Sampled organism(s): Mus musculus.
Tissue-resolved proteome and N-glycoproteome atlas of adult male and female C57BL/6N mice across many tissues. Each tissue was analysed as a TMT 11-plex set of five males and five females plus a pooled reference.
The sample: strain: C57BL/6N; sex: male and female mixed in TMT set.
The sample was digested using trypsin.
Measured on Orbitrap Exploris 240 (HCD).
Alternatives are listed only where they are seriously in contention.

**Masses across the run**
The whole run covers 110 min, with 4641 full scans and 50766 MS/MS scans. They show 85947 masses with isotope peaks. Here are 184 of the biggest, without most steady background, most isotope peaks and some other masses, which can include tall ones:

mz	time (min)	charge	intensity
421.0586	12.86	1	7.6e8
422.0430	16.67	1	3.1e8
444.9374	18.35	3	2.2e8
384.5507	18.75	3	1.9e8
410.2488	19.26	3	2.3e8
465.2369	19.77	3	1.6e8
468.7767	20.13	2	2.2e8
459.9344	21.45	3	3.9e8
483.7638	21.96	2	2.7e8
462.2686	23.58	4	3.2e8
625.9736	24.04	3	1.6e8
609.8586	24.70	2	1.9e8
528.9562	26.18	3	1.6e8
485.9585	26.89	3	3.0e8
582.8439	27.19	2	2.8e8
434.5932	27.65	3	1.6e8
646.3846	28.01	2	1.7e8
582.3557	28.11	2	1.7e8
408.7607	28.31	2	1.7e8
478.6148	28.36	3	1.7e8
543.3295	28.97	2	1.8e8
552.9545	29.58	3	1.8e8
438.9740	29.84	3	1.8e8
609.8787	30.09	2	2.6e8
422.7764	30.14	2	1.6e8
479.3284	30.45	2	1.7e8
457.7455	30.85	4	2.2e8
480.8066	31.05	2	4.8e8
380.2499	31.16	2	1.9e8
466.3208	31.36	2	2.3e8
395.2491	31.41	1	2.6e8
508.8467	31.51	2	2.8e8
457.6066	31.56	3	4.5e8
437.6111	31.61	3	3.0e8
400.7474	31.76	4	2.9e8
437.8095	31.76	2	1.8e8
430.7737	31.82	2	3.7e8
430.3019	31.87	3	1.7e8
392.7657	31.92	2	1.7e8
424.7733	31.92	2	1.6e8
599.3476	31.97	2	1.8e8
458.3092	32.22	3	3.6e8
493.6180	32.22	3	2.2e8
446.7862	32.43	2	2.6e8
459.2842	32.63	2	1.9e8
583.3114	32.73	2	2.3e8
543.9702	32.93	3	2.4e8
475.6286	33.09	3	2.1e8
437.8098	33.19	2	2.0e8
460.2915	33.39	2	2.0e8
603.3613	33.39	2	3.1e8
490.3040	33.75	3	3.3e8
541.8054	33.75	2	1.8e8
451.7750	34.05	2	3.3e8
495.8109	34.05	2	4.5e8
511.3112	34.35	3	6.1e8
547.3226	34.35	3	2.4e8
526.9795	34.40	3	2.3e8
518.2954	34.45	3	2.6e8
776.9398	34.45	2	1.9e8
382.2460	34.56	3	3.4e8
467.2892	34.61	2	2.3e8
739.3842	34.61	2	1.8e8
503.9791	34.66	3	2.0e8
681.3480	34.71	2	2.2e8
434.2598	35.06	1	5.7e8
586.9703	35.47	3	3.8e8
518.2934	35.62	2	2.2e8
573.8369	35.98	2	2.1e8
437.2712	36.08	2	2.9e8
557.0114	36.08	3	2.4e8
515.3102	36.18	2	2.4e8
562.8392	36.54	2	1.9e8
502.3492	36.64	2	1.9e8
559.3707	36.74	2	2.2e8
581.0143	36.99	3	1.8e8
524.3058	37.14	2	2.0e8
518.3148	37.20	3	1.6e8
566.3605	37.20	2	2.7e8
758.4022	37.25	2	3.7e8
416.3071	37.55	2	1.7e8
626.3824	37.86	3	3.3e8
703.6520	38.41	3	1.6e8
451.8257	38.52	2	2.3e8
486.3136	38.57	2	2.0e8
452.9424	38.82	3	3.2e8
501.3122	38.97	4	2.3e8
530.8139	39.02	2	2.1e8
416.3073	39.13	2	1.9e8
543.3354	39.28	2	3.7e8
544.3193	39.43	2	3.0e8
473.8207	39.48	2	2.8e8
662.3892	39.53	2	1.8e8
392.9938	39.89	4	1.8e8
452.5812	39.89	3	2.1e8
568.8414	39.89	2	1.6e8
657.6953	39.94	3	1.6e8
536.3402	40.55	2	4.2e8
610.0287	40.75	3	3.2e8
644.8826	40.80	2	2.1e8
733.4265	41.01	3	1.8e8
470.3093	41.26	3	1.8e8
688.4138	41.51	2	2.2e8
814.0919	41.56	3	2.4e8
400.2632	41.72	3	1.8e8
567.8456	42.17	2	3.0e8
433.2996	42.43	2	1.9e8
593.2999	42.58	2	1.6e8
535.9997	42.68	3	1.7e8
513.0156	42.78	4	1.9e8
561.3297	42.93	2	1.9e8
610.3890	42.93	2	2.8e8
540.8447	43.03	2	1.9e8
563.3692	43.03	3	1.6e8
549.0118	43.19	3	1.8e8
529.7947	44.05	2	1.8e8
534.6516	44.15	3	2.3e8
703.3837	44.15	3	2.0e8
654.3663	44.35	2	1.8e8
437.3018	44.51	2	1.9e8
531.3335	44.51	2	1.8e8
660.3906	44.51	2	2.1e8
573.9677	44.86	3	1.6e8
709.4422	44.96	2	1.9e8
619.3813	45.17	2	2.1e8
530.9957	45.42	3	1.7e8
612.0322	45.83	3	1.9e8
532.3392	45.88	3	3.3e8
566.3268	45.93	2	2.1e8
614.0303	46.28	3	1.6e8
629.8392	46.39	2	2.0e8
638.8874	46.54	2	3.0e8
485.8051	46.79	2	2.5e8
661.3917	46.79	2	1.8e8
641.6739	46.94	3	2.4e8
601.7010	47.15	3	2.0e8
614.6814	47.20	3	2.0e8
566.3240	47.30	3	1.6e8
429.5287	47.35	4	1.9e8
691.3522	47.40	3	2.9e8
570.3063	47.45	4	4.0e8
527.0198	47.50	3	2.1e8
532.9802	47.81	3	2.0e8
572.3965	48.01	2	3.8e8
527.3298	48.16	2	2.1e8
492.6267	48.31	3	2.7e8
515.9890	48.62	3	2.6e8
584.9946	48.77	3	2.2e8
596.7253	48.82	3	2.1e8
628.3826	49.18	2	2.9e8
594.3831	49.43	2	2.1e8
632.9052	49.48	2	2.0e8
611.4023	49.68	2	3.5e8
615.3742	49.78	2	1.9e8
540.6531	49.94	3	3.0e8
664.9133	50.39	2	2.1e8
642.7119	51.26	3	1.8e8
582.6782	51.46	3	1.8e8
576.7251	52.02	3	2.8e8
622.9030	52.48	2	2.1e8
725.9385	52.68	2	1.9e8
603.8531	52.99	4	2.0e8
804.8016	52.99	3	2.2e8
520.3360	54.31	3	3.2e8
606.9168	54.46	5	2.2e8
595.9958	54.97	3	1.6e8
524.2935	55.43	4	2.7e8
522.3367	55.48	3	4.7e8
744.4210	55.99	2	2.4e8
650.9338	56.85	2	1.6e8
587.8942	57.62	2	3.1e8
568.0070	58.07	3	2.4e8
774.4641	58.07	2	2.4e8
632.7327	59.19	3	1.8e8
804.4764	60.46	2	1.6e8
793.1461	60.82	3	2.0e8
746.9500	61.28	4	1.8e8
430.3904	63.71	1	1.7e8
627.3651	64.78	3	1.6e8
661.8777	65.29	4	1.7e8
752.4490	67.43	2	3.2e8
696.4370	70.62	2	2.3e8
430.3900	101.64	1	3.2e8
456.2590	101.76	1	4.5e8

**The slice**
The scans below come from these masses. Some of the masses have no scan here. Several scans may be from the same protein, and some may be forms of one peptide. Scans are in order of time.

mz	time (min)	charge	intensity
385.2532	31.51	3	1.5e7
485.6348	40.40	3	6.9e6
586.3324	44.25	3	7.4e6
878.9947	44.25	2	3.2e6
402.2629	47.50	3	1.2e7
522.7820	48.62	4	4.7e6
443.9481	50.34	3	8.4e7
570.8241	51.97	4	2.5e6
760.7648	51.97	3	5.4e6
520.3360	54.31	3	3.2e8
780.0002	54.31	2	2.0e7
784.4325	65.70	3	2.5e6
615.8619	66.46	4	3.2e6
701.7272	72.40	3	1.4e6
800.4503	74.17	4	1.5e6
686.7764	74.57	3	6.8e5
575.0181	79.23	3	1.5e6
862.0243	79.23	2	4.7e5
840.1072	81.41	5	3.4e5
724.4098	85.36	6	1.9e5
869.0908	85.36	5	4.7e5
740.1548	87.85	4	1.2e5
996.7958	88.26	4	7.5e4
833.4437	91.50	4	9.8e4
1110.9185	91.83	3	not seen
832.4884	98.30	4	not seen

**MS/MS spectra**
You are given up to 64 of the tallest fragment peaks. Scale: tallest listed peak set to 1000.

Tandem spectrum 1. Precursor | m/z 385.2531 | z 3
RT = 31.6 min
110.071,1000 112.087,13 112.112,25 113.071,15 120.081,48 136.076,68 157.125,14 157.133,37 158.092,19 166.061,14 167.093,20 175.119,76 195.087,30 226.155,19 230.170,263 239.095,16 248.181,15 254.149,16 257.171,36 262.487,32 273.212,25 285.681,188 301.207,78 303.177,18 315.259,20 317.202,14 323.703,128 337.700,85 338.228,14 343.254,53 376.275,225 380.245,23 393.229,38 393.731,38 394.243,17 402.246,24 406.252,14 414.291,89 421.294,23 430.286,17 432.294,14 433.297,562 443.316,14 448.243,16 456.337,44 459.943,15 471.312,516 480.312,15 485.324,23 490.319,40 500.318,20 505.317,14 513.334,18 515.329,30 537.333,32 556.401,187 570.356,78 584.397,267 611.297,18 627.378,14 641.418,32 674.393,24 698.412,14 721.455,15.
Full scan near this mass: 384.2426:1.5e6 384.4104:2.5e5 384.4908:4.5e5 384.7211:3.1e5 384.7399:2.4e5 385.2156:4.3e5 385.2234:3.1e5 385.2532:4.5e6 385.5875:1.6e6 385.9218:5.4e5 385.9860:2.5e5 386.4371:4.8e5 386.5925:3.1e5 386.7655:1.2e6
Peak annotations: [(376.275, "y1"), (433.297, "y2"), (570.356, "y3"), (285.681, "y3^2+"), (627.378, "y4"), (698.412, "y5"), (406.252, "y6^2+"), (343.254, "b1"), (456.337, "b2"), (584.397, "b4"), (721.455, "b5"), (315.259, "a1"), (556.401, "a4"), (167.093, "int. GH-CO"), (195.087, "int. GH"), (110.071, "imm H"), (230.170, "cleaved tag")]
Rank 1: [+229.1629]-LLAGHGK[+229.1629]
P(correct): 0.85
Other possibilities: [+229.1629]-ALGLHGK[+229.1629] - 0.05

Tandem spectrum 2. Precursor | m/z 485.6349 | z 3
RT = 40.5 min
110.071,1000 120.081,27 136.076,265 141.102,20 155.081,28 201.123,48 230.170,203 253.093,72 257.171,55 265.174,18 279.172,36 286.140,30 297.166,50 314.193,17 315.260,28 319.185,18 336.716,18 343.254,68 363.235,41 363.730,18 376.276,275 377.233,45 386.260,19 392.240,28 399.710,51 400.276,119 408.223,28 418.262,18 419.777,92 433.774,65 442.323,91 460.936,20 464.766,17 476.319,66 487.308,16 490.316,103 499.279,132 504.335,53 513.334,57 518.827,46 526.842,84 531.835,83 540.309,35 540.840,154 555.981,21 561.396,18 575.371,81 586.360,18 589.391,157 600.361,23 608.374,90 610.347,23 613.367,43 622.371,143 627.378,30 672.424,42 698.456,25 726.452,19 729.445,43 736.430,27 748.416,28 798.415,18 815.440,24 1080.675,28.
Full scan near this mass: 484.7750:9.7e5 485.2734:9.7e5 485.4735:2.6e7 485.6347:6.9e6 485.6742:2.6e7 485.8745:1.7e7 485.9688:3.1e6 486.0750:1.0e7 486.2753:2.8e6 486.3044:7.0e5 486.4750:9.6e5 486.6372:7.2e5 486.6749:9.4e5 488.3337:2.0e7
Peak annotations: [(376.276, "y1"), (504.335, "y2"), (575.371, "y3"), (672.424, "y4"), (336.716, "y4^2+"), (729.445, "y5"), (343.254, "b1"), (442.323, "b2"), (589.391, "b3"), (726.452, "b4"), (363.730, "b4^2+"), (392.240, "b5^2+"), (540.309, "b8^2+"), (487.308, "y2-NH3"), (315.260, "a1"), (561.396, "a3"), (698.456, "a4"), (155.081, "int. GP"), (110.071, "imm H"), (120.081, "imm F"), (230.170, "cleaved tag")]
Rank 1: [+229.1629]-LVFHGPAQK[+229.1629]
P(correct): 0.99
Other possibilities: none
Protein: Broad substrate specificity ATP-binding cassette transporter ABCG2 (Abcg2, Q7TMS5)

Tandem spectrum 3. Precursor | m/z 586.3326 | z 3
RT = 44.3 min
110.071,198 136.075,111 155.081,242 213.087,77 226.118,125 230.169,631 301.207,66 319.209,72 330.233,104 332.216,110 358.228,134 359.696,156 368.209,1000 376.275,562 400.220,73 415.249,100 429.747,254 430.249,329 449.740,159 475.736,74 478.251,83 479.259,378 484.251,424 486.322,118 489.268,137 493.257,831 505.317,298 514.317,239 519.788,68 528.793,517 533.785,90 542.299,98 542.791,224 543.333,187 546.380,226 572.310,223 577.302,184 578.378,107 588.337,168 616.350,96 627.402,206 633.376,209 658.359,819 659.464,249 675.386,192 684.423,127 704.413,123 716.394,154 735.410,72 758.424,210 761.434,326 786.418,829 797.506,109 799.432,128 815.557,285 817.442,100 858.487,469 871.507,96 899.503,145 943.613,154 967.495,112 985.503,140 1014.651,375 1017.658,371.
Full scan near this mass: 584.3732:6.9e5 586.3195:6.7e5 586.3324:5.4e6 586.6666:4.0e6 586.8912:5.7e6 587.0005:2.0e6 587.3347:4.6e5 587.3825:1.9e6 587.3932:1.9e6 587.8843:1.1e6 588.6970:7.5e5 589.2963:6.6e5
Peak annotations: [(376.275, "y1"), (505.317, "y2"), (633.376, "y3"), (704.413, "y4"), (761.434, "y5"), (858.487, "y6"), (429.747, "y6^2+"), (301.207, "b1"), (430.249, "b2"), (543.333, "b3"), (658.359, "b4"), (786.418, "b5"), (899.503, "b6"), (616.350, "y3-NH3"), (758.424, "a5"), (871.507, "a6"), (226.118, "int. PGA"), (230.169, "cleaved tag")]
Rank 1: [+229.1629]-AELDQLPGAQEK[+229.1629]
P(correct): 0.99
Other possibilities: none
Protein: Broad substrate specificity ATP-binding cassette transporter ABCG2 (Abcg2, Q7TMS5)

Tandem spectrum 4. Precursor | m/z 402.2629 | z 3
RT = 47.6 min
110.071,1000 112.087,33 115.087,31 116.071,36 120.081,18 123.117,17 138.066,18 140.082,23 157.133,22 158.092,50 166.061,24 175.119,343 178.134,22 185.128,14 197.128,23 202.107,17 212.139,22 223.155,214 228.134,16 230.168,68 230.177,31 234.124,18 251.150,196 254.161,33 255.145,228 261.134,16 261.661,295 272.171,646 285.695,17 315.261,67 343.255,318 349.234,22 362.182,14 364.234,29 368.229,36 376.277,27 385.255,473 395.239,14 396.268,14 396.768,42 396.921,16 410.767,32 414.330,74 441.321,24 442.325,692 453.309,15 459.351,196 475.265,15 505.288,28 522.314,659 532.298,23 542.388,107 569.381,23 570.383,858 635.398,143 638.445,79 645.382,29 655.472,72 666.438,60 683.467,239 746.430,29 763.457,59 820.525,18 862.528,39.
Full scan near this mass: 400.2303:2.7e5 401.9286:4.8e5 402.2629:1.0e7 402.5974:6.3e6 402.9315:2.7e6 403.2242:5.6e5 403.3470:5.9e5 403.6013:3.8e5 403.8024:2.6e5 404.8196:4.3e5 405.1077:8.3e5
Peak annotations: [(175.119, "y1"), (272.171, "y2"), (385.255, "y3"), (522.314, "y4"), (261.661, "y4^2+"), (635.398, "y5"), (763.457, "y6"), (862.528, "y7"), (343.255, "b1"), (442.325, "b2"), (570.383, "b3"), (683.467, "b4"), (820.525, "b5"), (410.767, "b5^2+"), (158.092, "y1-NH3"), (254.161, "y2-H2O"), (255.145, "y2-NH3"), (368.229, "y3-NH3"), (505.288, "y4-NH3"), (746.430, "y6-NH3"), (666.438, "b4-NH3"), (315.261, "a1"), (414.330, "a2"), (542.388, "a3"), (655.472, "a4"), (223.155, "int. IH-CO"), (228.134, "int. VQ"), (251.150, "int. IH"), (364.234, "int. IHI"), (110.071, "imm H"), (112.087, "imm R-NH3"), (230.168, "cleaved tag")]
Rank 1: [+229.1629]-LVQIHIPR
P(correct): 0.99
Other possibilities: none
Protein: Alpha-1-antitrypsin 1-2 (Serpina1b, P22599)

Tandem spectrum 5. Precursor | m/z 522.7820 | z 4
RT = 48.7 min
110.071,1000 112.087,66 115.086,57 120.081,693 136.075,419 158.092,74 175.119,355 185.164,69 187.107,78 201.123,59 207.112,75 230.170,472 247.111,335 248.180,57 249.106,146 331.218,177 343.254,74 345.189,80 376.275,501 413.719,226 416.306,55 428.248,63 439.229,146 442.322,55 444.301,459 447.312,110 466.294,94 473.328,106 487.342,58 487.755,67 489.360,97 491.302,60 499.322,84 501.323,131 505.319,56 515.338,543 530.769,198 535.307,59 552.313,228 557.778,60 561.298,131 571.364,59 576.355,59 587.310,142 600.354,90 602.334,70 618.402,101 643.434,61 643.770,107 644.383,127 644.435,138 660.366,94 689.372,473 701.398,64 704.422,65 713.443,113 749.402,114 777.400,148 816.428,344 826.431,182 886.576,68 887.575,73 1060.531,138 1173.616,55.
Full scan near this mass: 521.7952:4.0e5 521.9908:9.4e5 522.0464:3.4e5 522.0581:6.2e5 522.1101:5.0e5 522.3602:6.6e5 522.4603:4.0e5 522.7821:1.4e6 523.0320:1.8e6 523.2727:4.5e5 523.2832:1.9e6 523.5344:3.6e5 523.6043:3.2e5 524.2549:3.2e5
Peak annotations: [(175.119, "y1"), (439.229, "y3"), (552.313, "y4"), (689.372, "y5"), (345.189, "y5^2+"), (826.431, "y6"), (413.719, "y6^2+"), (1060.531, "y8"), (530.769, "y8^2+"), (1173.616, "y9"), (587.310, "y9^2+"), (331.218, "b1"), (444.301, "b2"), (515.338, "b3"), (644.383, "b4"), (701.398, "b5"), (816.428, "b6"), (158.092, "y1-NH3"), (416.306, "a2"), (487.342, "a3"), (201.123, "int. LS"), (110.071, "imm H"), (112.087, "imm R-NH3"), (120.081, "imm F"), (136.075, "imm Y"), (230.170, "cleaved tag")]
Rank 1: [+229.1629]-TLAEGDVLSFHHITYR
P(correct): 0.99
Other possibilities: none
Protein: Broad substrate specificity ATP-binding cassette transporter ABCG2 (Abcg2, Q7TMS5)

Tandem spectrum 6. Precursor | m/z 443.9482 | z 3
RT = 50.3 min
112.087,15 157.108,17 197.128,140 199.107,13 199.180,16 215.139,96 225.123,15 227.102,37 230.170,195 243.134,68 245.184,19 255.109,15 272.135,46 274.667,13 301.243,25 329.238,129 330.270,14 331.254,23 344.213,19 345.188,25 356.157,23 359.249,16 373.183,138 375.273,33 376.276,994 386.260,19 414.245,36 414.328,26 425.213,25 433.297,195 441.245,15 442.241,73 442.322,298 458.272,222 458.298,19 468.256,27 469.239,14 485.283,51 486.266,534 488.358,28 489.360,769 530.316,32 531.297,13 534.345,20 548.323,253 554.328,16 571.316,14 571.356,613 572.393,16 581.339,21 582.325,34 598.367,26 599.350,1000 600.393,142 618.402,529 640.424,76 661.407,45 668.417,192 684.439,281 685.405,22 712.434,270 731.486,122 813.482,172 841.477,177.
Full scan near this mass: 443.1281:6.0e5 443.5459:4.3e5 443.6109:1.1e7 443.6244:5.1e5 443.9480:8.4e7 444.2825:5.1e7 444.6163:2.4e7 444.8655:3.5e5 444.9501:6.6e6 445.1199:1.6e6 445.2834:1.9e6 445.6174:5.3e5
Peak annotations: [(376.276, "y1"), (489.360, "y2"), (245.184, "y2^2+"), (618.402, "y3"), (731.486, "y4"), (486.266, "b4"), (599.350, "b5"), (712.434, "b6"), (841.477, "b7"), (359.249, "y1-NH3"), (600.393, "y3-H2O"), (468.256, "b4-H2O"), (469.239, "b4-NH3"), (581.339, "b5-H2O"), (582.325, "b5-NH3"), (458.272, "a4"), (571.356, "a5"), (684.439, "a6"), (813.482, "a7"), (215.139, "int. LE-CO"), (225.123, "int. LE-H2O"), (243.134, "int. LE"), (112.087, "imm R-NH3"), (230.170, "cleaved tag")]
Rank 1: SRLELLELK[+229.1629]
P(correct): 0.95
Other possibilities: SRELLLELK[+229.1629] - 0.05
Protein: SH3 domain-containing protein 21 (Sh3d21, Q7TSG5)

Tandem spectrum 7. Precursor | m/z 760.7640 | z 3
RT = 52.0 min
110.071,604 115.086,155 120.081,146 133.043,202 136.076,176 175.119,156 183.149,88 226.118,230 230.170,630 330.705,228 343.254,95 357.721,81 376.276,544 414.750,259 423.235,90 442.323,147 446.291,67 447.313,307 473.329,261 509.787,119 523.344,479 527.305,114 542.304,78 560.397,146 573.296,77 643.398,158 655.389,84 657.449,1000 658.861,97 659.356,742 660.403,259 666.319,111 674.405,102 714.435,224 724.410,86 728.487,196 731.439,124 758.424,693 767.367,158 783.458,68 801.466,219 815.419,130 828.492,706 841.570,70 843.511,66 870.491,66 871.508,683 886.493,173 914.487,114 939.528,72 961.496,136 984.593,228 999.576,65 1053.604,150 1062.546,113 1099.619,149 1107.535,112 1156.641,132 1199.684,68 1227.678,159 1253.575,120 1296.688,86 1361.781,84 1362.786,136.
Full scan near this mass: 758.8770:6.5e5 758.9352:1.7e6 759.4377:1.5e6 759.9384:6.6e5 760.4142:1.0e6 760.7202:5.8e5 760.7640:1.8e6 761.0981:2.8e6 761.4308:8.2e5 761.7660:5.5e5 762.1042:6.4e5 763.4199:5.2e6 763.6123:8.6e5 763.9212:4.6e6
Peak annotations: [(376.276, "y1"), (523.344, "y2"), (660.403, "y3"), (330.705, "y3^2+"), (731.439, "y4"), (828.492, "y5"), (414.750, "y5^2+"), (1053.604, "y7"), (527.305, "y7^2+"), (1296.688, "y10"), (659.356, "b5"), (758.424, "b6"), (871.508, "b7"), (984.593, "b8"), (1099.619, "b9"), (1156.641, "b10"), (1227.678, "b11"), (939.528, "y6-NH3"), (843.511, "a7"), (1199.684, "a11"), (226.118, "int. PQ"), (110.071, "imm H"), (120.081, "imm F"), (230.170, "cleaved tag")]
Rank 1: [+229.1629]-GLSGDVLIN[+0.9840]GAPQPAHFK[+229.1629]
P(correct): 0.98
Other possibilities: none
Protein: Broad substrate specificity ATP-binding cassette transporter ABCG2 (Abcg2, Q7TMS5)

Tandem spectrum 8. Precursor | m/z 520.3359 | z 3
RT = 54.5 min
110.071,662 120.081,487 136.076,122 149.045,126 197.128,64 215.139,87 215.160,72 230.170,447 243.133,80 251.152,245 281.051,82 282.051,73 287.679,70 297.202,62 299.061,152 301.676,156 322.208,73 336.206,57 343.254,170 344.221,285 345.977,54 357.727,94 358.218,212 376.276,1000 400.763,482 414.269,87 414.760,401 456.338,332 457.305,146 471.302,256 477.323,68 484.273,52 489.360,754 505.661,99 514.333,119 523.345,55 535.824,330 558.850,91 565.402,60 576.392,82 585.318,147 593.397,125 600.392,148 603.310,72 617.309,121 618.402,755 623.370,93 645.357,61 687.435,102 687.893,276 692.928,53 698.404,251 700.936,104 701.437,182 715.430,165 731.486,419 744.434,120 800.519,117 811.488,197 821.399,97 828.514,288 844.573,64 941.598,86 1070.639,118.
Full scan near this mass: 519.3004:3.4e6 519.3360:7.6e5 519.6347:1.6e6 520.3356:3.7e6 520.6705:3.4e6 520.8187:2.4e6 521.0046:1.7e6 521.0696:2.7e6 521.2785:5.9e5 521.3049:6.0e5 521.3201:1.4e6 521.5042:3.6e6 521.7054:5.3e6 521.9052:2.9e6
Against scan 6, the neutral mass is about 229.16 Da heavier. The peaks in common include that scan's y1, y2, y3 and y4. Moved by the same mass: that scan's b4 to 715.430, b5 to 828.514, b6 to 941.598, b7 to 1070.639.
Peak annotations: [(376.276, "y1"), (489.360, "y2"), (618.402, "y3"), (731.486, "y4"), (844.573, "y5"), (715.430, "b4"), (358.218, "b4^2+"), (828.514, "b5"), (414.760, "b5^2+"), (941.598, "b6"), (471.302, "b6^2+"), (1070.639, "b7"), (535.824, "b7^2+"), (600.392, "y3-H2O"), (698.404, "b4-NH3"), (811.488, "b5-NH3"), (687.435, "a4"), (800.519, "a5"), (514.333, "precursor-H2O^3+"), (215.139, "int. LE-CO"), (243.133, "int. LE"), (230.170, "cleaved tag")]
Rank 1: [+229.1629]-SRLELLELK[+229.1629]
P(correct): 0.95
Other possibilities: [+229.1629]-SRELLLELK[+229.1629] - 0.05
Protein: SH3 domain-containing protein 21 (Sh3d21, Q7TSG5)

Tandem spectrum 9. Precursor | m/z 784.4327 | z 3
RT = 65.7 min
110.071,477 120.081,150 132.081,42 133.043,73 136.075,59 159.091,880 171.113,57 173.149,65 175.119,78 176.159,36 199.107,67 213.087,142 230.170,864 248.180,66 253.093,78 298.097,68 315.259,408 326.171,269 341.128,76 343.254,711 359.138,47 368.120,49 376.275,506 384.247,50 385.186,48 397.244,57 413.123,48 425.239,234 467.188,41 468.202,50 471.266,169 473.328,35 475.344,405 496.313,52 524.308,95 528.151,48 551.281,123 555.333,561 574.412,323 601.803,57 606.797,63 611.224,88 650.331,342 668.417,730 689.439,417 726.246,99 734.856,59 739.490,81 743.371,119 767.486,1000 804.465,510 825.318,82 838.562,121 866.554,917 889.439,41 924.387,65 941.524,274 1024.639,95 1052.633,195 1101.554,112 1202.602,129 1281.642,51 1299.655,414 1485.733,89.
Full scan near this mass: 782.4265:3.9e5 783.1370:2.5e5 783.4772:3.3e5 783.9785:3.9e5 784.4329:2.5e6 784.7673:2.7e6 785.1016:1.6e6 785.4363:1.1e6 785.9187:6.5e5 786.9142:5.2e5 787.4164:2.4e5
Peak annotations: [(376.275, "y1"), (475.344, "y2"), (574.412, "y3"), (689.439, "y4"), (804.465, "y5"), (941.524, "y6"), (471.266, "y6^2+"), (1101.554, "y7"), (551.281, "y7^2+"), (1202.602, "y8"), (601.803, "y8^2+"), (1299.655, "y9"), (650.331, "y9^2+"), (1485.733, "y10"), (743.371, "y10^2+"), (343.254, "b1"), (555.333, "b3"), (668.417, "b4"), (767.486, "b5"), (866.554, "b6"), (1052.633, "b7"), (889.439, "b13^2+"), (1281.642, "y9-H2O"), (734.856, "y10-NH3^2+"), (315.259, "a1"), (739.490, "a5"), (838.562, "a6"), (1024.639, "a7"), (171.113, "int. PT-CO"), (199.107, "int. PT"), (213.087, "int. PD"), (253.093, "int. HD"), (298.097, "int. C[+57.0215]H"), (326.171, "int. PDI"), (341.128, "int. PTC[+57.0215]-H2O"), (359.138, "int. PTC[+57.0215]"), (368.120, "int. HDD"), (385.186, "int. WPT"), (413.123, "int. C[+57.0215]HD"), (425.239, "int. PDIV"), (467.188, "int. HDDV"), (524.308, "int. PDIVV"), (528.151, "int. C[+57.0215]HDD"), (611.224, "int. PTC[+57.0215]HD"), (726.246, "int. PTC[+57.0215]HDD"), (110.071, "imm H"), (133.043, "imm C(cam)"), (159.091, "imm W"), (230.170, "cleaved tag")]
Rank 1: [+229.1629]-IPDIVVWPTC[+57.0215]HDDVVK[+229.1629]
P(correct): 0.99
Other possibilities: none
Protein: Alkyldihydroxyacetonephosphate synthase, peroxisomal (Agps, Q8C0I1)

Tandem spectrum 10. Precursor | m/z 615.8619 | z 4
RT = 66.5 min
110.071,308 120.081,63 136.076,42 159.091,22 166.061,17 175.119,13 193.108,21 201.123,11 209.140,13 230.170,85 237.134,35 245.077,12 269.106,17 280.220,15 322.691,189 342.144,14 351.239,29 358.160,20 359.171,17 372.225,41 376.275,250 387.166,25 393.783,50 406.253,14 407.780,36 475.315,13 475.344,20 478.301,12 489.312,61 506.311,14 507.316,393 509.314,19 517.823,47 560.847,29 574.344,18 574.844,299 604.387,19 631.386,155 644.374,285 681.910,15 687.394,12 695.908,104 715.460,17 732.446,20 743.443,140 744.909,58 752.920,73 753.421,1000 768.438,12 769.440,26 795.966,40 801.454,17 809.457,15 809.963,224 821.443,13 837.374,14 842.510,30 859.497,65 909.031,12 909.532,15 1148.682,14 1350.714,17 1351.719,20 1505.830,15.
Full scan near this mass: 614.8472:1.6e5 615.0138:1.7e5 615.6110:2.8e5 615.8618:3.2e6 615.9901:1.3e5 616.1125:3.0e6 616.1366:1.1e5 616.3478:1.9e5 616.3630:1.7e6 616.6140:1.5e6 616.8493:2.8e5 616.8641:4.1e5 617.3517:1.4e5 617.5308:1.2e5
Peak annotations: [(376.275, "y1"), (507.316, "y2"), (644.374, "y3"), (322.691, "y3^2+"), (743.443, "y4"), (372.225, "y4^2+"), (842.510, "y5"), (478.301, "y6^2+"), (351.239, "b2^2+"), (407.780, "b3^2+"), (489.312, "b4^2+"), (517.823, "b5^2+"), (1148.682, "b6"), (574.844, "b6^2+"), (631.386, "b7^2+"), (695.908, "b8^2+"), (1505.830, "b9"), (753.421, "b9^2+"), (809.963, "b10^2+"), (859.497, "b11^2+"), (909.031, "b12^2+"), (509.314, "b5-NH3^2+"), (687.394, "b8-NH3^2+"), (744.909, "b9-NH3^2+"), (801.454, "b10-NH3^2+"), (209.140, "int. VH-CO"), (237.134, "int. VH"), (245.077, "int. ED"), (269.106, "int. HM"), (358.160, "int. IED"), (110.071, "imm H"), (136.076, "imm Y"), (230.170, "cleaved tag"), (909.532, "b12^2+ isotope")]
Rank 1: [+229.1629]-K[+229.1629]NIYGNIEDLVVHMK[+229.1629]
P(correct): 0.99
Other possibilities: none
Protein: Alkyldihydroxyacetonephosphate synthase, peroxisomal (Agps, Q8C0I1)

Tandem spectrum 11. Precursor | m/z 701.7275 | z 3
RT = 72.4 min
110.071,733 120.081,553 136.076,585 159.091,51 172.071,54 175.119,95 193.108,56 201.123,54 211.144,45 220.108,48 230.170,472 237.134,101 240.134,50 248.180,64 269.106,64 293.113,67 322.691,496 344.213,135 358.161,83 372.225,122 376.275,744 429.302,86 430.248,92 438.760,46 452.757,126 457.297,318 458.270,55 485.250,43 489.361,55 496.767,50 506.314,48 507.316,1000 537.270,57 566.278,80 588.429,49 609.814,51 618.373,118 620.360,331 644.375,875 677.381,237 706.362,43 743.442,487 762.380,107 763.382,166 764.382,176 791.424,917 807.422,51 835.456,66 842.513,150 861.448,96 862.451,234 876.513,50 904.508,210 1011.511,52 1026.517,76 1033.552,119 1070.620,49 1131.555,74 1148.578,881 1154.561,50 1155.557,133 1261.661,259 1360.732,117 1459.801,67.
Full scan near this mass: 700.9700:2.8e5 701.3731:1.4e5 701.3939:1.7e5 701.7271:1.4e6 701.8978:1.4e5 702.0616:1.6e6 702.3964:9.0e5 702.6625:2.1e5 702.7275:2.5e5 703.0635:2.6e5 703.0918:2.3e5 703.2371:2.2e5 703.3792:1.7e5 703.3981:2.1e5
Against scan 10, this peptide measures about 357.26 Da lighter. The peaks in common include scan 10's y1, y2, y3, y3^2+, y4, y4^2+ and y5. Shifted by that mass: scan 10's b6 to 791.424 (b5 here), b9 to 1148.578 (b8 here).
Peak annotations: [(376.275, "y1"), (507.316, "y2"), (644.375, "y3"), (322.691, "y3^2+"), (743.442, "y4"), (372.225, "y4^2+"), (842.513, "y5"), (1070.620, "y7"), (344.213, "b1"), (457.297, "b2"), (620.360, "b3"), (677.381, "b4"), (791.424, "b5"), (904.508, "b6"), (1033.552, "b7"), (1148.578, "b8"), (1261.661, "b9"), (1360.732, "b10"), (1459.801, "b11"), (1131.555, "b8-NH3"), (429.302, "a2"), (876.513, "a6"), (172.071, "int. GN"), (237.134, "int. VH"), (269.106, "int. HM"), (358.161, "int. IED"), (110.071, "imm H"), (136.076, "imm Y"), (230.170, "cleaved tag")]
Rank 1: [+229.1629]-NIYGNIEDLVVHMK[+229.1629]
P(correct): 0.99
Other possibilities: none
Protein: Alkyldihydroxyacetonephosphate synthase, peroxisomal (Agps, Q8C0I1)

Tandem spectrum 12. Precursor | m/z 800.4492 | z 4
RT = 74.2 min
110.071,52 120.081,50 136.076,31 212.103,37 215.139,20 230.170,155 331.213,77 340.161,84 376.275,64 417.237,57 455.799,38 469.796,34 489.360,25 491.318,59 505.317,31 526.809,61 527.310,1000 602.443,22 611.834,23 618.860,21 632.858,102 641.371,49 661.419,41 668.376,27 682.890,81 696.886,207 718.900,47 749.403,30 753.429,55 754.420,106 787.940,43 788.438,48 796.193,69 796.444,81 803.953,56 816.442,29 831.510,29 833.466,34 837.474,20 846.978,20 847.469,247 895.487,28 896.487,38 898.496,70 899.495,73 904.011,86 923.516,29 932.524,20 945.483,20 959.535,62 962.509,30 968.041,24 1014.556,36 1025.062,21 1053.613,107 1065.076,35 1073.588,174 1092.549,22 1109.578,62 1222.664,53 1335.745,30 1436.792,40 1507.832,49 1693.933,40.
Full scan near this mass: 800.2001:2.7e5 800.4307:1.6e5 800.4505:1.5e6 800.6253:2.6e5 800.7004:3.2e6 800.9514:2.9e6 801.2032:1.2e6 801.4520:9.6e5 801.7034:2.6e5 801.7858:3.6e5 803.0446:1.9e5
Peak annotations: [(376.275, "y1"), (505.317, "y2"), (661.419, "y3"), (331.213, "y3^2+"), (833.466, "y5"), (417.237, "y5^2+"), (962.509, "y6"), (1109.578, "y7"), (1222.664, "y8"), (611.834, "y8^2+"), (1335.745, "y9"), (668.376, "y9^2+"), (1436.792, "y10"), (718.900, "y10^2+"), (1507.832, "y11"), (754.420, "y11^2+"), (803.953, "y12^2+"), (1693.933, "y13"), (847.469, "y13^2+"), (904.011, "y14^2+"), (968.041, "y15^2+"), (1025.062, "y16^2+"), (1073.588, "y17^2+"), (469.796, "b4^2+"), (1053.613, "b5"), (527.310, "b5^2+"), (632.858, "b7^2+"), (696.886, "b8^2+"), (753.429, "b9^2+"), (932.524, "b13^2+"), (816.442, "y5-NH3"), (945.483, "y6-NH3"), (1092.549, "y7-NH3"), (959.535, "y15-NH3^2+"), (1065.076, "y17-NH3^2+"), (787.940, "b10-H2O^2+"), (788.438, "b10-NH3^2+"), (837.474, "b11-H2O^2+"), (923.516, "b13-H2O^2+"), (796.193, "precursor-NH3^4+"), (212.103, "int. PN"), (215.139, "int. TL"), (340.161, "int. PNQ"), (120.081, "imm F"), (230.170, "cleaved tag"), (796.444, "precursor-NH3^4+ isotope")]
Rank 1: [+229.1629]-FK[+229.1629]GFDPNQISVATLLFEGDREK[+229.1629]
P(correct): 0.99
Other possibilities: none
Protein: Alkyldihydroxyacetonephosphate synthase, peroxisomal (Agps, Q8C0I1)

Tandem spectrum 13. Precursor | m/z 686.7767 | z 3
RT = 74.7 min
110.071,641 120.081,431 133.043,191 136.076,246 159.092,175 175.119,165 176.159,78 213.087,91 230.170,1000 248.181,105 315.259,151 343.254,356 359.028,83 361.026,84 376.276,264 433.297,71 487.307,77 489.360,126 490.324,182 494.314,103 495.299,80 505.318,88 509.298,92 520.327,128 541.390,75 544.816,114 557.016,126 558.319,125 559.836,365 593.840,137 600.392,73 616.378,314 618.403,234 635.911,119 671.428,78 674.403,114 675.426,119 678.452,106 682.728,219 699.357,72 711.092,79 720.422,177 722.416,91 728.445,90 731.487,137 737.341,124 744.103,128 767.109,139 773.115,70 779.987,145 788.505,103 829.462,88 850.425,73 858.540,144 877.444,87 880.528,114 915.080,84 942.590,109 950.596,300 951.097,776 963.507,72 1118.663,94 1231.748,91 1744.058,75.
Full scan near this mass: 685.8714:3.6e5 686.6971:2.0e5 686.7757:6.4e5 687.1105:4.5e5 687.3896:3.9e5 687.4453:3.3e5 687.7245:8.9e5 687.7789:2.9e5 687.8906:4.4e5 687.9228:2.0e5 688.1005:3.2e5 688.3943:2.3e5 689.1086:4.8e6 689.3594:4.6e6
Peak annotations: [(376.276, "y1"), (505.318, "y2"), (618.403, "y3"), (675.426, "y4"), (788.505, "y5"), (858.540, "y11^2+"), (343.254, "b1"), (671.428, "b4"), (635.911, "b7^2+"), (487.307, "y2-H2O"), (600.392, "y3-H2O"), (315.259, "a1"), (230.170, "cleaved tag")]
Rank 1: [+229.1629]-INTIIK[+229.1629]ELGLEK[+229.1629]
P(correct): 0.99
Other possibilities: none
Protein: Broad substrate specificity ATP-binding cassette transporter ABCG2 (Abcg2, Q7TMS5)

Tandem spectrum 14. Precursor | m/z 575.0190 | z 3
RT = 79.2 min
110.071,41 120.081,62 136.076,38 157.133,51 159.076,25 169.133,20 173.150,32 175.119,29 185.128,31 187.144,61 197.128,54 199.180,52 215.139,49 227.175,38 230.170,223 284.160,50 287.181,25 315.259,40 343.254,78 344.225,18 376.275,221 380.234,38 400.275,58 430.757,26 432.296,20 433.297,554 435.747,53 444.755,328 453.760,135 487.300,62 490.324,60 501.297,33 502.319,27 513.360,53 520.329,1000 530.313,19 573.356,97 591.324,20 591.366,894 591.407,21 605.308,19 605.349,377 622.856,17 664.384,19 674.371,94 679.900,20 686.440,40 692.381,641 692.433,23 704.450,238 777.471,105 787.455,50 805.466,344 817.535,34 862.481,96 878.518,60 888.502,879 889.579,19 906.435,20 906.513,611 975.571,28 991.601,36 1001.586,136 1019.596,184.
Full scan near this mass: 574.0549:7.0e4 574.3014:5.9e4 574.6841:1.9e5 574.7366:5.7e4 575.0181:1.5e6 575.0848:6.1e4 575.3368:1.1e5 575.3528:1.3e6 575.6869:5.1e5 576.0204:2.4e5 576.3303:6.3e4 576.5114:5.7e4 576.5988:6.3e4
Peak annotations: [(376.275, "y1"), (433.297, "y2"), (520.329, "y3"), (591.366, "y4"), (704.450, "y5"), (817.535, "y6"), (343.254, "b1"), (490.324, "b2"), (605.349, "b3"), (692.381, "b4"), (805.466, "b5"), (906.513, "b6"), (1019.596, "b7"), (502.319, "y3-H2O"), (573.356, "y4-H2O"), (287.181, "y4-H2O^2+"), (686.440, "y5-H2O"), (674.371, "b4-H2O"), (787.455, "b5-H2O"), (888.502, "b6-H2O"), (1001.586, "b7-H2O"), (315.259, "a1"), (664.384, "a4"), (777.471, "a5"), (878.518, "a6"), (991.601, "a7"), (157.133, "int. LA-CO"), (159.076, "int. AS"), (185.128, "int. LA"), (187.144, "int. LT-CO"), (197.128, "int. LT-H2O"), (199.180, "int. LL-CO"), (215.139, "int. LT"), (227.175, "int. LL"), (120.081, "imm F"), (230.170, "cleaved tag")]
Rank 1: [+229.1629]-LFDSLTLLASGK[+229.1629]
P(correct): 0.99
Other possibilities: none
Protein: Broad substrate specificity ATP-binding cassette transporter ABCG2 (Abcg2, Q7TMS5)

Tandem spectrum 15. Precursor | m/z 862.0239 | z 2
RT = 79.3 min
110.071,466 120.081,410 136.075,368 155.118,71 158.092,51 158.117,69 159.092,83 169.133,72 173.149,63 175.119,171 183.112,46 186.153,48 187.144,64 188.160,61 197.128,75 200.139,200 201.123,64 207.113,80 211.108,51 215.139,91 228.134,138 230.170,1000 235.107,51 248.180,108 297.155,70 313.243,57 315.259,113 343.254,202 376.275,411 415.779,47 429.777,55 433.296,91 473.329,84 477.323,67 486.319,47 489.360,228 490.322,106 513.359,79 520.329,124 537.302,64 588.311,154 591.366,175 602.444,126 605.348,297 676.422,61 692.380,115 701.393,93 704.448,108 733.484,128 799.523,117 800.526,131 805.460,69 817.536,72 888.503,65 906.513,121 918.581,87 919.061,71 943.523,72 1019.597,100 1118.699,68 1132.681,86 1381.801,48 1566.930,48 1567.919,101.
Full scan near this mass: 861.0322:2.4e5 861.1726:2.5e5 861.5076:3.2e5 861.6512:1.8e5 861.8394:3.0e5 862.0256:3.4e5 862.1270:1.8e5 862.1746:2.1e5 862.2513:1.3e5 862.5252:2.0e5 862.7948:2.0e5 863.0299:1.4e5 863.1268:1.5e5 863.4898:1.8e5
Same neutral mass as scan 14, at another charge and at about the same time. Recurring here: scan 14's b6, b7, y1, y2, y3, y4, y5 and y6.
Peak annotations: [(376.275, "y1"), (433.296, "y2"), (520.329, "y3"), (591.366, "y4"), (704.448, "y5"), (817.536, "y6"), (918.581, "y7"), (1118.699, "y9"), (343.254, "b1"), (490.322, "b2"), (605.348, "b3"), (692.380, "b4"), (805.460, "b5"), (906.513, "b6"), (1019.597, "b7"), (1132.681, "b8"), (799.523, "y6-H2O"), (888.503, "b6-H2O"), (315.259, "a1"), (120.081, "imm F"), (230.170, "cleaved tag")]
Rank 1: [+229.1629]-LFDSLTLLASGK[+229.1629]
P(correct): 0.99
Other possibilities: none
Protein: Broad substrate specificity ATP-binding cassette transporter ABCG2 (Abcg2, Q7TMS5)

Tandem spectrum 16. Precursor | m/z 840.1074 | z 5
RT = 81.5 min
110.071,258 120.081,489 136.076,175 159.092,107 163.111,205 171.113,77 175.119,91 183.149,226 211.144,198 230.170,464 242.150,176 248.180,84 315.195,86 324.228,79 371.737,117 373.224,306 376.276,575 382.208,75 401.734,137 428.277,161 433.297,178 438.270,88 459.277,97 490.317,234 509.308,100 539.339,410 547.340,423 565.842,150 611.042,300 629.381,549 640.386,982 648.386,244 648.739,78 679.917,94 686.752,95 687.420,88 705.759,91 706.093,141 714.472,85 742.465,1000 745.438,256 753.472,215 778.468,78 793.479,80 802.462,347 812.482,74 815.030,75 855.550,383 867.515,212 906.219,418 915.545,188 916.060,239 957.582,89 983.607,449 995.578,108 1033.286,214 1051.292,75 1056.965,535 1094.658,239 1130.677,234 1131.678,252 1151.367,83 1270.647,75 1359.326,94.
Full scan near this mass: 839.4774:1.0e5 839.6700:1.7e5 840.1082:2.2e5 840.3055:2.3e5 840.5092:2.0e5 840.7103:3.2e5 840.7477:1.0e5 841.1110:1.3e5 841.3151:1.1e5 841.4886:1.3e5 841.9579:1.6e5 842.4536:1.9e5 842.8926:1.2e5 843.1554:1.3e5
Peak annotations: [(376.276, "y1"), (433.297, "y2"), (490.317, "y3"), (547.340, "y4"), (648.386, "y5"), (745.438, "y6"), (373.224, "y6^2+"), (802.462, "y7"), (401.734, "y7^2+"), (915.545, "y8"), (815.030, "b8^2+"), (916.060, "b10^2+"), (611.042, "b10^3+"), (648.739, "b11^3+"), (686.752, "b12^3+"), (705.759, "b13^3+"), (906.219, "b16^3+"), (957.582, "b18^3+"), (1033.286, "b20^3+"), (1056.965, "b21^3+"), (1094.658, "b22^3+"), (1151.367, "b24^3+"), (382.208, "int. PGLN"), (687.420, "int. TVEK[+229.1629]"), (230.170, "cleaved tag"), (706.093, "b13^3+ isotope")]
Rank 1: [+229.1629]-K[+229.1629]TVEK[+229.1629]EILSDINGIMK[+229.1629]PGLNAILGPTGGGK[+229.1629]
P(correct): 0.99
Other possibilities: none
Protein: Broad substrate specificity ATP-binding cassette transporter ABCG2 (Abcg2, Q7TMS5)

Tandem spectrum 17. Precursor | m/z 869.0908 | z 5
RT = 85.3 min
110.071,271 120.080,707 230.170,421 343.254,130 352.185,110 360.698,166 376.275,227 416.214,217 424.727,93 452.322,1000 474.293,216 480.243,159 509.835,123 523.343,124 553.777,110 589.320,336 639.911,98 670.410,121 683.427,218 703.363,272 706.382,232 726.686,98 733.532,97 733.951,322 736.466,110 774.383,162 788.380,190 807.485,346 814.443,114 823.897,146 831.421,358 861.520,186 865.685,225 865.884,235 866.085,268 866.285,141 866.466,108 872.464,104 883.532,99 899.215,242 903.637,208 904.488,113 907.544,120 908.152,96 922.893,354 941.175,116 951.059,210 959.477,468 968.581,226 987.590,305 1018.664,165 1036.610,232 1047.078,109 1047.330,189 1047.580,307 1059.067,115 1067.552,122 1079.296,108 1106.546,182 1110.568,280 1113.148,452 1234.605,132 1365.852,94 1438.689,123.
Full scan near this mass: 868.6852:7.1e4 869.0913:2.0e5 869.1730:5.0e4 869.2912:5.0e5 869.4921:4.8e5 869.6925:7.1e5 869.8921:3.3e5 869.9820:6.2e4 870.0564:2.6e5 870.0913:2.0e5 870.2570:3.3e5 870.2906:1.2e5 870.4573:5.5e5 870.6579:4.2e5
Peak annotations: [(376.275, "y1"), (733.532, "y2"), (903.637, "y4"), (452.322, "y4^2+"), (1018.664, "y5"), (509.835, "y5^2+"), (639.911, "y7^2+"), (1365.852, "y8"), (683.427, "y8^2+"), (733.951, "y9^2+"), (807.485, "y10^2+"), (907.544, "y12^2+"), (951.059, "y13^2+"), (1113.148, "y16^2+"), (861.520, "y17^3+"), (899.215, "y18^3+"), (922.893, "y19^3+"), (968.581, "y20^3+"), (987.590, "y21^3+"), (1036.610, "y22^3+"), (1079.296, "y23^3+"), (343.254, "b1"), (474.293, "b2"), (589.320, "b3"), (703.363, "b4"), (831.421, "b5"), (959.477, "b6"), (1106.546, "b7"), (1234.605, "b8"), (1438.689, "b10"), (788.380, "b11^2+"), (823.897, "b12^2+"), (1059.067, "b14^2+"), (706.382, "b14^3+"), (814.443, "b17^3+"), (872.464, "b19^3+"), (865.685, "precursor-NH3^5+"), (110.071, "imm H"), (120.080, "imm F"), (230.170, "cleaved tag"), (865.884, "precursor-NH3^5+ isotope"), (866.085, "precursor-NH3^5+ 2nd isotope"), (866.285, "precursor-NH3^5+ 3rd isotope")]
Rank 1: [+229.1629]-LMDNQQFQFGHALK[+229.1629]PQVSSIFTSFLDGLK[+229.1629]K[+229.1629]
P(correct): 0.99
Other possibilities: none
Protein: Alkyldihydroxyacetonephosphate synthase, peroxisomal (Agps, Q8C0I1)

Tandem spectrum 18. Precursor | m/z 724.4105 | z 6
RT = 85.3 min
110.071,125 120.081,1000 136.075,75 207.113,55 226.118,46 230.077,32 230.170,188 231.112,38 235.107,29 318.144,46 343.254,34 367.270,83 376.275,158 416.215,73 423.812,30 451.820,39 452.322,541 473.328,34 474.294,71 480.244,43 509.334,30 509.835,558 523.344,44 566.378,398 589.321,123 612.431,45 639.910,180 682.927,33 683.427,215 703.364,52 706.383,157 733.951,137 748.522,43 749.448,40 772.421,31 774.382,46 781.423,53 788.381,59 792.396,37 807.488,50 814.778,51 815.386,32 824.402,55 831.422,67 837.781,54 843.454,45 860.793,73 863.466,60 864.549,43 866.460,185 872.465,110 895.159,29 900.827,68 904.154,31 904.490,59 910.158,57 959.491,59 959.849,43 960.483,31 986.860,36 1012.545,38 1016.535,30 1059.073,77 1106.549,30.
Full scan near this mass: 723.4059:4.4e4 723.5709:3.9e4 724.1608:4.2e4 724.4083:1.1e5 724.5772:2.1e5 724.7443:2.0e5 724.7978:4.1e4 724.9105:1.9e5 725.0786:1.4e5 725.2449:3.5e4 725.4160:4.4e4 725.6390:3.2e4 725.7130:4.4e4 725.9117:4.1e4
Same neutral mass as scan 17, at another charge and at about the same time. Recurring here: scan 17's b19^3+, y1, y4^2+, y5^2+, y7^2+, y8^2+, y9^2+ and y10^2+.
Peak annotations: [(376.275, "y1"), (367.270, "y2^2+"), (423.812, "y3^2+"), (452.322, "y4^2+"), (509.835, "y5^2+"), (566.378, "y6^2+"), (639.910, "y7^2+"), (683.427, "y8^2+"), (733.951, "y9^2+"), (807.488, "y10^2+"), (343.254, "b1"), (474.294, "b2"), (589.321, "b3"), (703.364, "b4"), (831.422, "b5"), (1106.549, "b7"), (788.381, "b11^2+"), (1059.073, "b14^2+"), (706.383, "b14^3+"), (781.423, "b16^3+"), (843.454, "b18^3+"), (872.465, "b19^3+"), (910.158, "b20^3+"), (815.386, "b12-NH3^2+"), (207.113, "int. SF-CO"), (226.118, "int. PQ"), (230.077, "int. DN"), (235.107, "int. SF"), (110.071, "imm H"), (120.081, "imm F"), (230.170, "cleaved tag")]
Rank 1: [+229.1629]-LMDNQQFQFGHALK[+229.1629]PQVSSIFTSFLDGLK[+229.1629]K[+229.1629]
P(correct): 0.99
Other possibilities: none
Protein: Alkyldihydroxyacetonephosphate synthase, peroxisomal (Agps, Q8C0I1)

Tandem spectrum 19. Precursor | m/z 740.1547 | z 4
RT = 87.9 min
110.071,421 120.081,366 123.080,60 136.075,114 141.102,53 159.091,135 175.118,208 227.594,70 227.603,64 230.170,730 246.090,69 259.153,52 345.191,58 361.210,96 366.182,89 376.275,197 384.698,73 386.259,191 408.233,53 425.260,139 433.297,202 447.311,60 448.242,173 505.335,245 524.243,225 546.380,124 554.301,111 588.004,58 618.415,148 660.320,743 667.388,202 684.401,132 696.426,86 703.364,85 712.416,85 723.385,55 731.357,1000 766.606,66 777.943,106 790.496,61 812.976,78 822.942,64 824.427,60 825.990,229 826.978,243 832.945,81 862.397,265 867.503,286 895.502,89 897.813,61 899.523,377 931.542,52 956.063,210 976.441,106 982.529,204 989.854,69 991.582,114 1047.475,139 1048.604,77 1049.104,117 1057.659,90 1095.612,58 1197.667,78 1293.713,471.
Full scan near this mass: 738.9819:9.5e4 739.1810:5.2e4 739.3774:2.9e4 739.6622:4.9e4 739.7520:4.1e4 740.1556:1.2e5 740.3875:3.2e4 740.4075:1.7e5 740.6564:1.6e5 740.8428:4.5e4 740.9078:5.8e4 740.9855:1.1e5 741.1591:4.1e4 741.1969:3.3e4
Peak annotations: [(175.118, "y1"), (425.260, "y3"), (554.301, "y4"), (667.388, "y5"), (867.503, "y7"), (982.529, "y8"), (1095.612, "y9"), (1293.713, "y11"), (825.990, "y12^2+"), (899.523, "y13^2+"), (956.063, "y14^2+"), (991.582, "y15^2+"), (1048.604, "y16^2+"), (361.210, "b1"), (448.242, "b2"), (660.320, "b4"), (731.357, "b5"), (862.397, "b6"), (976.441, "b7"), (1047.475, "b8"), (832.945, "b11^2+"), (408.233, "y3-NH3"), (824.427, "b11-NH3^2+"), (703.364, "a5"), (246.090, "int. MN"), (505.335, "int. FK[+229.1629]"), (618.415, "int. LFK[+229.1629]"), (110.071, "imm H"), (120.081, "imm F"), (230.170, "cleaved tag"), (1049.104, "y16^2+ isotope")]
Rank 1: [+229.1629]-MSPDAMNALFK[+229.1629]PTIDSIIEHLR
P(correct): 0.99
Other possibilities: none
Protein: Heat shock 70 kDa protein 12A (Hspa12a, Q8K0U4)

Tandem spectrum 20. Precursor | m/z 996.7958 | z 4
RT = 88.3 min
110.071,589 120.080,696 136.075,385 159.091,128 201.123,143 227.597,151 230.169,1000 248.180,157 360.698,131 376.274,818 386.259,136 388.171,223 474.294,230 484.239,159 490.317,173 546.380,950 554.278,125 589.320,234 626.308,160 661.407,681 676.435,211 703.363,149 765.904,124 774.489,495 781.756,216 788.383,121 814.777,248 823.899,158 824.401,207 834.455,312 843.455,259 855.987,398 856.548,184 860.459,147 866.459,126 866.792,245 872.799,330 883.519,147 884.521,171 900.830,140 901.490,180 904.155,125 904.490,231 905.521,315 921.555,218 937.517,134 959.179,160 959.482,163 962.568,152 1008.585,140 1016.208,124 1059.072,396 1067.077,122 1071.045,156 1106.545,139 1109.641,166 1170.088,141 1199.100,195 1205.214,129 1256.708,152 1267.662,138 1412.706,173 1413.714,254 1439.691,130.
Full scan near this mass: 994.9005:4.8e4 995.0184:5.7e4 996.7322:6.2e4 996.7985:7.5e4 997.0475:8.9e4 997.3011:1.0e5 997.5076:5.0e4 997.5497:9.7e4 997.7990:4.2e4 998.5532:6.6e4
Compared with scan 17, the neutral mass is about 357.26 Da lighter. Shared peaks include that scan's b3, b4, b6, b7, b11^2+, b12^2+, b14^2+ and y1. Moved by the same mass: that scan's y4 to 546.380 (y3 here), y5 to 661.407 (y4 here), y8 to 1008.585 (y7 here).
Peak annotations: [(376.274, "y1"), (546.380, "y3"), (661.407, "y4"), (774.489, "y5"), (921.555, "y6"), (1008.585, "y7"), (1109.641, "y8"), (1256.708, "y9"), (1205.214, "y18^2+"), (474.294, "b2"), (589.320, "b3"), (703.363, "b4"), (959.482, "b6"), (1106.545, "b7"), (788.383, "b11^2+"), (823.899, "b12^2+"), (1059.072, "b14^2+"), (843.455, "b18^3+"), (959.179, "b21^3+"), (201.123, "int. SI"), (110.071, "imm H"), (120.080, "imm F"), (230.169, "cleaved tag"), (824.401, "b12^2+ isotope")]
Rank 1: [+229.1629]-LMDNQQFQFGHALK[+229.1629]PQVSSIFTSFLDGLK[+229.1629]
P(correct): 0.99
Other possibilities: none
Protein: Alkyldihydroxyacetonephosphate synthase, peroxisomal (Agps, Q8C0I1)

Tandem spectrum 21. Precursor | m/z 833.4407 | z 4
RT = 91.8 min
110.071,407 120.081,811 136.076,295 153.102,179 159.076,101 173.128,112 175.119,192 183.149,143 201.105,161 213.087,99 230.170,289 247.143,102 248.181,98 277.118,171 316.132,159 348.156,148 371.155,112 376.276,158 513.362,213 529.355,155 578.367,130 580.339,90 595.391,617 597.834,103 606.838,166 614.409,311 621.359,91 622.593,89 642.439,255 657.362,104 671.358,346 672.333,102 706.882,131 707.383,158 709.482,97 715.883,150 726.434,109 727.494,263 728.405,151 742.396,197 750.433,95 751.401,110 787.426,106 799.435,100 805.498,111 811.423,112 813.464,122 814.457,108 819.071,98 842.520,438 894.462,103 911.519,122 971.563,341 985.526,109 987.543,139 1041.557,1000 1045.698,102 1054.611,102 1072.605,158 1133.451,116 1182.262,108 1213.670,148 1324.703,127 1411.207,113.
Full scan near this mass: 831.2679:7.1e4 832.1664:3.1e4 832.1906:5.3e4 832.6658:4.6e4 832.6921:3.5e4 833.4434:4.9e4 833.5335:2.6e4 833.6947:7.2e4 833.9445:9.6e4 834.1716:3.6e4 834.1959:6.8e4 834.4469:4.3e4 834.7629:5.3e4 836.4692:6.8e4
Peak annotations: [(175.119, "y1"), (595.391, "y5"), (726.434, "y6"), (813.464, "y7"), (1041.557, "y9"), (513.362, "b3"), (614.409, "b4"), (727.494, "b5"), (842.520, "b6"), (971.563, "b7"), (1072.605, "b8"), (578.367, "y5-NH3"), (709.482, "b5-H2O"), (1054.611, "b8-H2O"), (159.076, "int. TG"), (247.143, "int. VF"), (277.118, "int. FE"), (316.132, "int. PMS"), (348.156, "int. FEA"), (120.081, "imm F"), (230.170, "cleaved tag")]
Rank 1: [+229.1629]-AVLTIDETGTEAAAATVFEAVPMSMPPILR
P(correct): 0.90
Other possibilities: none
Protein: Alpha-1-antitrypsin 1-2 (Serpina1b, P22599)

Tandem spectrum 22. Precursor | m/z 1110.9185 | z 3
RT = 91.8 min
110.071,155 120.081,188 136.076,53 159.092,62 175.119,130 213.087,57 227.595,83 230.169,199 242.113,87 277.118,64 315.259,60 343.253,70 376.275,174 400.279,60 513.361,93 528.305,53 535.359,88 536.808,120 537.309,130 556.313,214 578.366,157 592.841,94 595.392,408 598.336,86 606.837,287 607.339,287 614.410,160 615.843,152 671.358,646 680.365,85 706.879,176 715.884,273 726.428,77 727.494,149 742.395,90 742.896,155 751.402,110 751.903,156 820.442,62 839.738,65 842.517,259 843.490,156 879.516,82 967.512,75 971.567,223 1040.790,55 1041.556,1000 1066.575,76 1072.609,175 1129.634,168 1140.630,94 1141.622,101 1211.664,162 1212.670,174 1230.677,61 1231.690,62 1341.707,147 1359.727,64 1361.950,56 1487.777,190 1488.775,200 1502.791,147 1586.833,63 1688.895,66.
Same neutral mass as scan 21, at another charge and at about the same time. Recurring here: that scan's b5, b6, b7, b8, y1, y5, y6 and y9.
Peak annotations: [(175.119, "y1"), (595.392, "y5"), (726.428, "y6"), (1041.556, "y9"), (1140.630, "y10"), (1211.664, "y11"), (1487.777, "y13"), (1586.833, "y14"), (400.279, "b2"), (513.361, "b3"), (614.410, "b4"), (727.494, "b5"), (842.517, "b6"), (971.567, "b7"), (1072.609, "b8"), (1129.634, "b9"), (1230.677, "b10"), (1359.727, "b11"), (578.366, "y5-NH3"), (1212.670, "b10-H2O"), (1341.707, "b11-H2O"), (277.118, "int. FE"), (120.081, "imm F"), (230.169, "cleaved tag"), (1231.690, "b10 isotope"), (1488.775, "y13 isotope")]
Rank 1: [+229.1629]-AVLTIDETGTEAAAATVFEAVPMSMPPILR
P(correct): 0.99
Other possibilities: none
Protein: Alpha-1-antitrypsin 1-2 (Serpina1b, P22599)

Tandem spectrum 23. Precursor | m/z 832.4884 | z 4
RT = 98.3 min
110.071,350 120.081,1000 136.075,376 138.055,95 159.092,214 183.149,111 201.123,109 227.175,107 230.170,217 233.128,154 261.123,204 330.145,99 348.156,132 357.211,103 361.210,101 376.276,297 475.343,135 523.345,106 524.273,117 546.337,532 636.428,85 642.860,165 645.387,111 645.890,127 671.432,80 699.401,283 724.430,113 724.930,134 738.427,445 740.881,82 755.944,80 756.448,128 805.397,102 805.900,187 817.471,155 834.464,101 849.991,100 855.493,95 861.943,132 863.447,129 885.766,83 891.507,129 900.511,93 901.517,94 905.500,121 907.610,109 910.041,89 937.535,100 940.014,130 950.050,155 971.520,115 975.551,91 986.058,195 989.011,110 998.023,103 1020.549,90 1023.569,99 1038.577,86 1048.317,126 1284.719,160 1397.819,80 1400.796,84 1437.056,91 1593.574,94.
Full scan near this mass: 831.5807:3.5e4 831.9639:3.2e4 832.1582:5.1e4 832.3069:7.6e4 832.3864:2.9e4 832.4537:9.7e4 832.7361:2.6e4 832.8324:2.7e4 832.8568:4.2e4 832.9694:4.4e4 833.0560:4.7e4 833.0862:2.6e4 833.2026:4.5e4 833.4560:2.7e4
Peak annotations: [(376.276, "y1"), (523.345, "y2"), (636.428, "y3"), (849.991, "b11^2+"), (900.511, "b12^2+"), (950.050, "b13^2+"), (755.944, "y11-NH3^2+"), (1284.719, "y18-H2O^2+"), (891.507, "b12-H2O^2+"), (120.081, "imm F"), (136.075, "imm Y"), (230.170, "cleaved tag"), (756.448, "y11-NH3^2+ isotope")]
Rank 1: [+229.1629]-IVEAVK[+229.1629]ELDQDTVFALANYILFK[+229.1629]
P(correct): 0.90
Other possibilities: none
Protein: Alpha-1-antitrypsin 1-2 (Serpina1b, P22599)

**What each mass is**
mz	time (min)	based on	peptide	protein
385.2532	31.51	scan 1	[+229.1629]-LLAGHGK[+229.1629]	-
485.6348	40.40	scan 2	[+229.1629]-LVFHGPAQK[+229.1629]	Abcg2
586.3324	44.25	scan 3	[+229.1629]-AELDQLPGAQEK[+229.1629]	Abcg2
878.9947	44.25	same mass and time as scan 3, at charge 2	[+229.1629]-AELDQLPGAQEK[+229.1629]	Abcg2
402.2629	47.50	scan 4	[+229.1629]-LVQIHIPR	Serpina1b
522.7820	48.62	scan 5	[+229.1629]-TLAEGDVLSFHHITYR	Abcg2
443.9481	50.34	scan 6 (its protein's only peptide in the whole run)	SRLELLELK[+229.1629]	Sh3d21 (rests on one peptide)
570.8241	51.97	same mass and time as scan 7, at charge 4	[+229.1629]-GLSGDVLIN[+0.9840]GAPQPAHFK[+229.1629]	Abcg2
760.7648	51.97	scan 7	[+229.1629]-GLSGDVLIN[+0.9840]GAPQPAHFK[+229.1629]	Abcg2
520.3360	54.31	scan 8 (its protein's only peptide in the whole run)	[+229.1629]-SRLELLELK[+229.1629]	Sh3d21 (rests on one peptide)
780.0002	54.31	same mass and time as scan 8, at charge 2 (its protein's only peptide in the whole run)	[+229.1629]-SRLELLELK[+229.1629]	Sh3d21 (rests on one peptide)
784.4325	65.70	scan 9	[+229.1629]-IPDIVVWPTC[+57.0215]HDDVVK[+229.1629]	Agps
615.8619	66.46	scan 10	[+229.1629]-K[+229.1629]NIYGNIEDLVVHMK[+229.1629]	Agps
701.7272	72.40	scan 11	[+229.1629]-NIYGNIEDLVVHMK[+229.1629]	Agps
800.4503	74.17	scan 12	[+229.1629]-FK[+229.1629]GFDPNQISVATLLFEGDREK[+229.1629]	Agps
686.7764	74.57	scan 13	[+229.1629]-INTIIK[+229.1629]ELGLEK[+229.1629]	Abcg2
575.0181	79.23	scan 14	[+229.1629]-LFDSLTLLASGK[+229.1629]	Abcg2
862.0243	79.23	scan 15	[+229.1629]-LFDSLTLLASGK[+229.1629]	Abcg2
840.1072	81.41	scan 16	[+229.1629]-K[+229.1629]TVEK[+229.1629]EILSDINGIMK[+229.1629]PGLNAILGPTGGGK[+229.1629]	Abcg2
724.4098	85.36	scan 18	[+229.1629]-LMDNQQFQFGHALK[+229.1629]PQVSSIFTSFLDGLK[+229.1629]K[+229.1629]	Agps
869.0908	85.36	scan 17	[+229.1629]-LMDNQQFQFGHALK[+229.1629]PQVSSIFTSFLDGLK[+229.1629]K[+229.1629]	Agps
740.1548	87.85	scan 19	[+229.1629]-MSPDAMNALFK[+229.1629]PTIDSIIEHLR	Hspa12a
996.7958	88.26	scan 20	[+229.1629]-LMDNQQFQFGHALK[+229.1629]PQVSSIFTSFLDGLK[+229.1629]	Agps
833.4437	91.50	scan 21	[+229.1629]-AVLTIDETGTEAAAATVFEAVPMSMPPILR	Serpina1b
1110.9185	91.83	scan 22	[+229.1629]-AVLTIDETGTEAAAATVFEAVPMSMPPILR	Serpina1b
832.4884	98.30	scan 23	[+229.1629]-IVEAVK[+229.1629]ELDQDTVFALANYILFK[+229.1629]	Serpina1b

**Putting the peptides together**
- Scans 2, 3, 5, 7, 13, 14, 15 and 16: 7 peptides of Broad substrate specificity ATP-binding cassette transporter ABCG2 (Abcg2, Q7TMS5). These scans cover residues 30-45, 56-85, 100-117, 160-171, 251-271 and 347-358 of its 657 residues.
- Scans 4, 21, 22 and 23: 3 peptides of Alpha-1-antitrypsin 1-2 (Serpina1b, P22599). These scans cover residues 187-209, 301-308 and 355-384 of its 413 residues.
- Scans 9, 10, 11, 12, 17, 18 and 20: 6 peptides of Alkyldihydroxyacetonephosphate synthase, peroxisomal (Agps, Q8C0I1). These scans cover residues 192-207, 310-324, 407-436 and 442-463 of its 645 residues.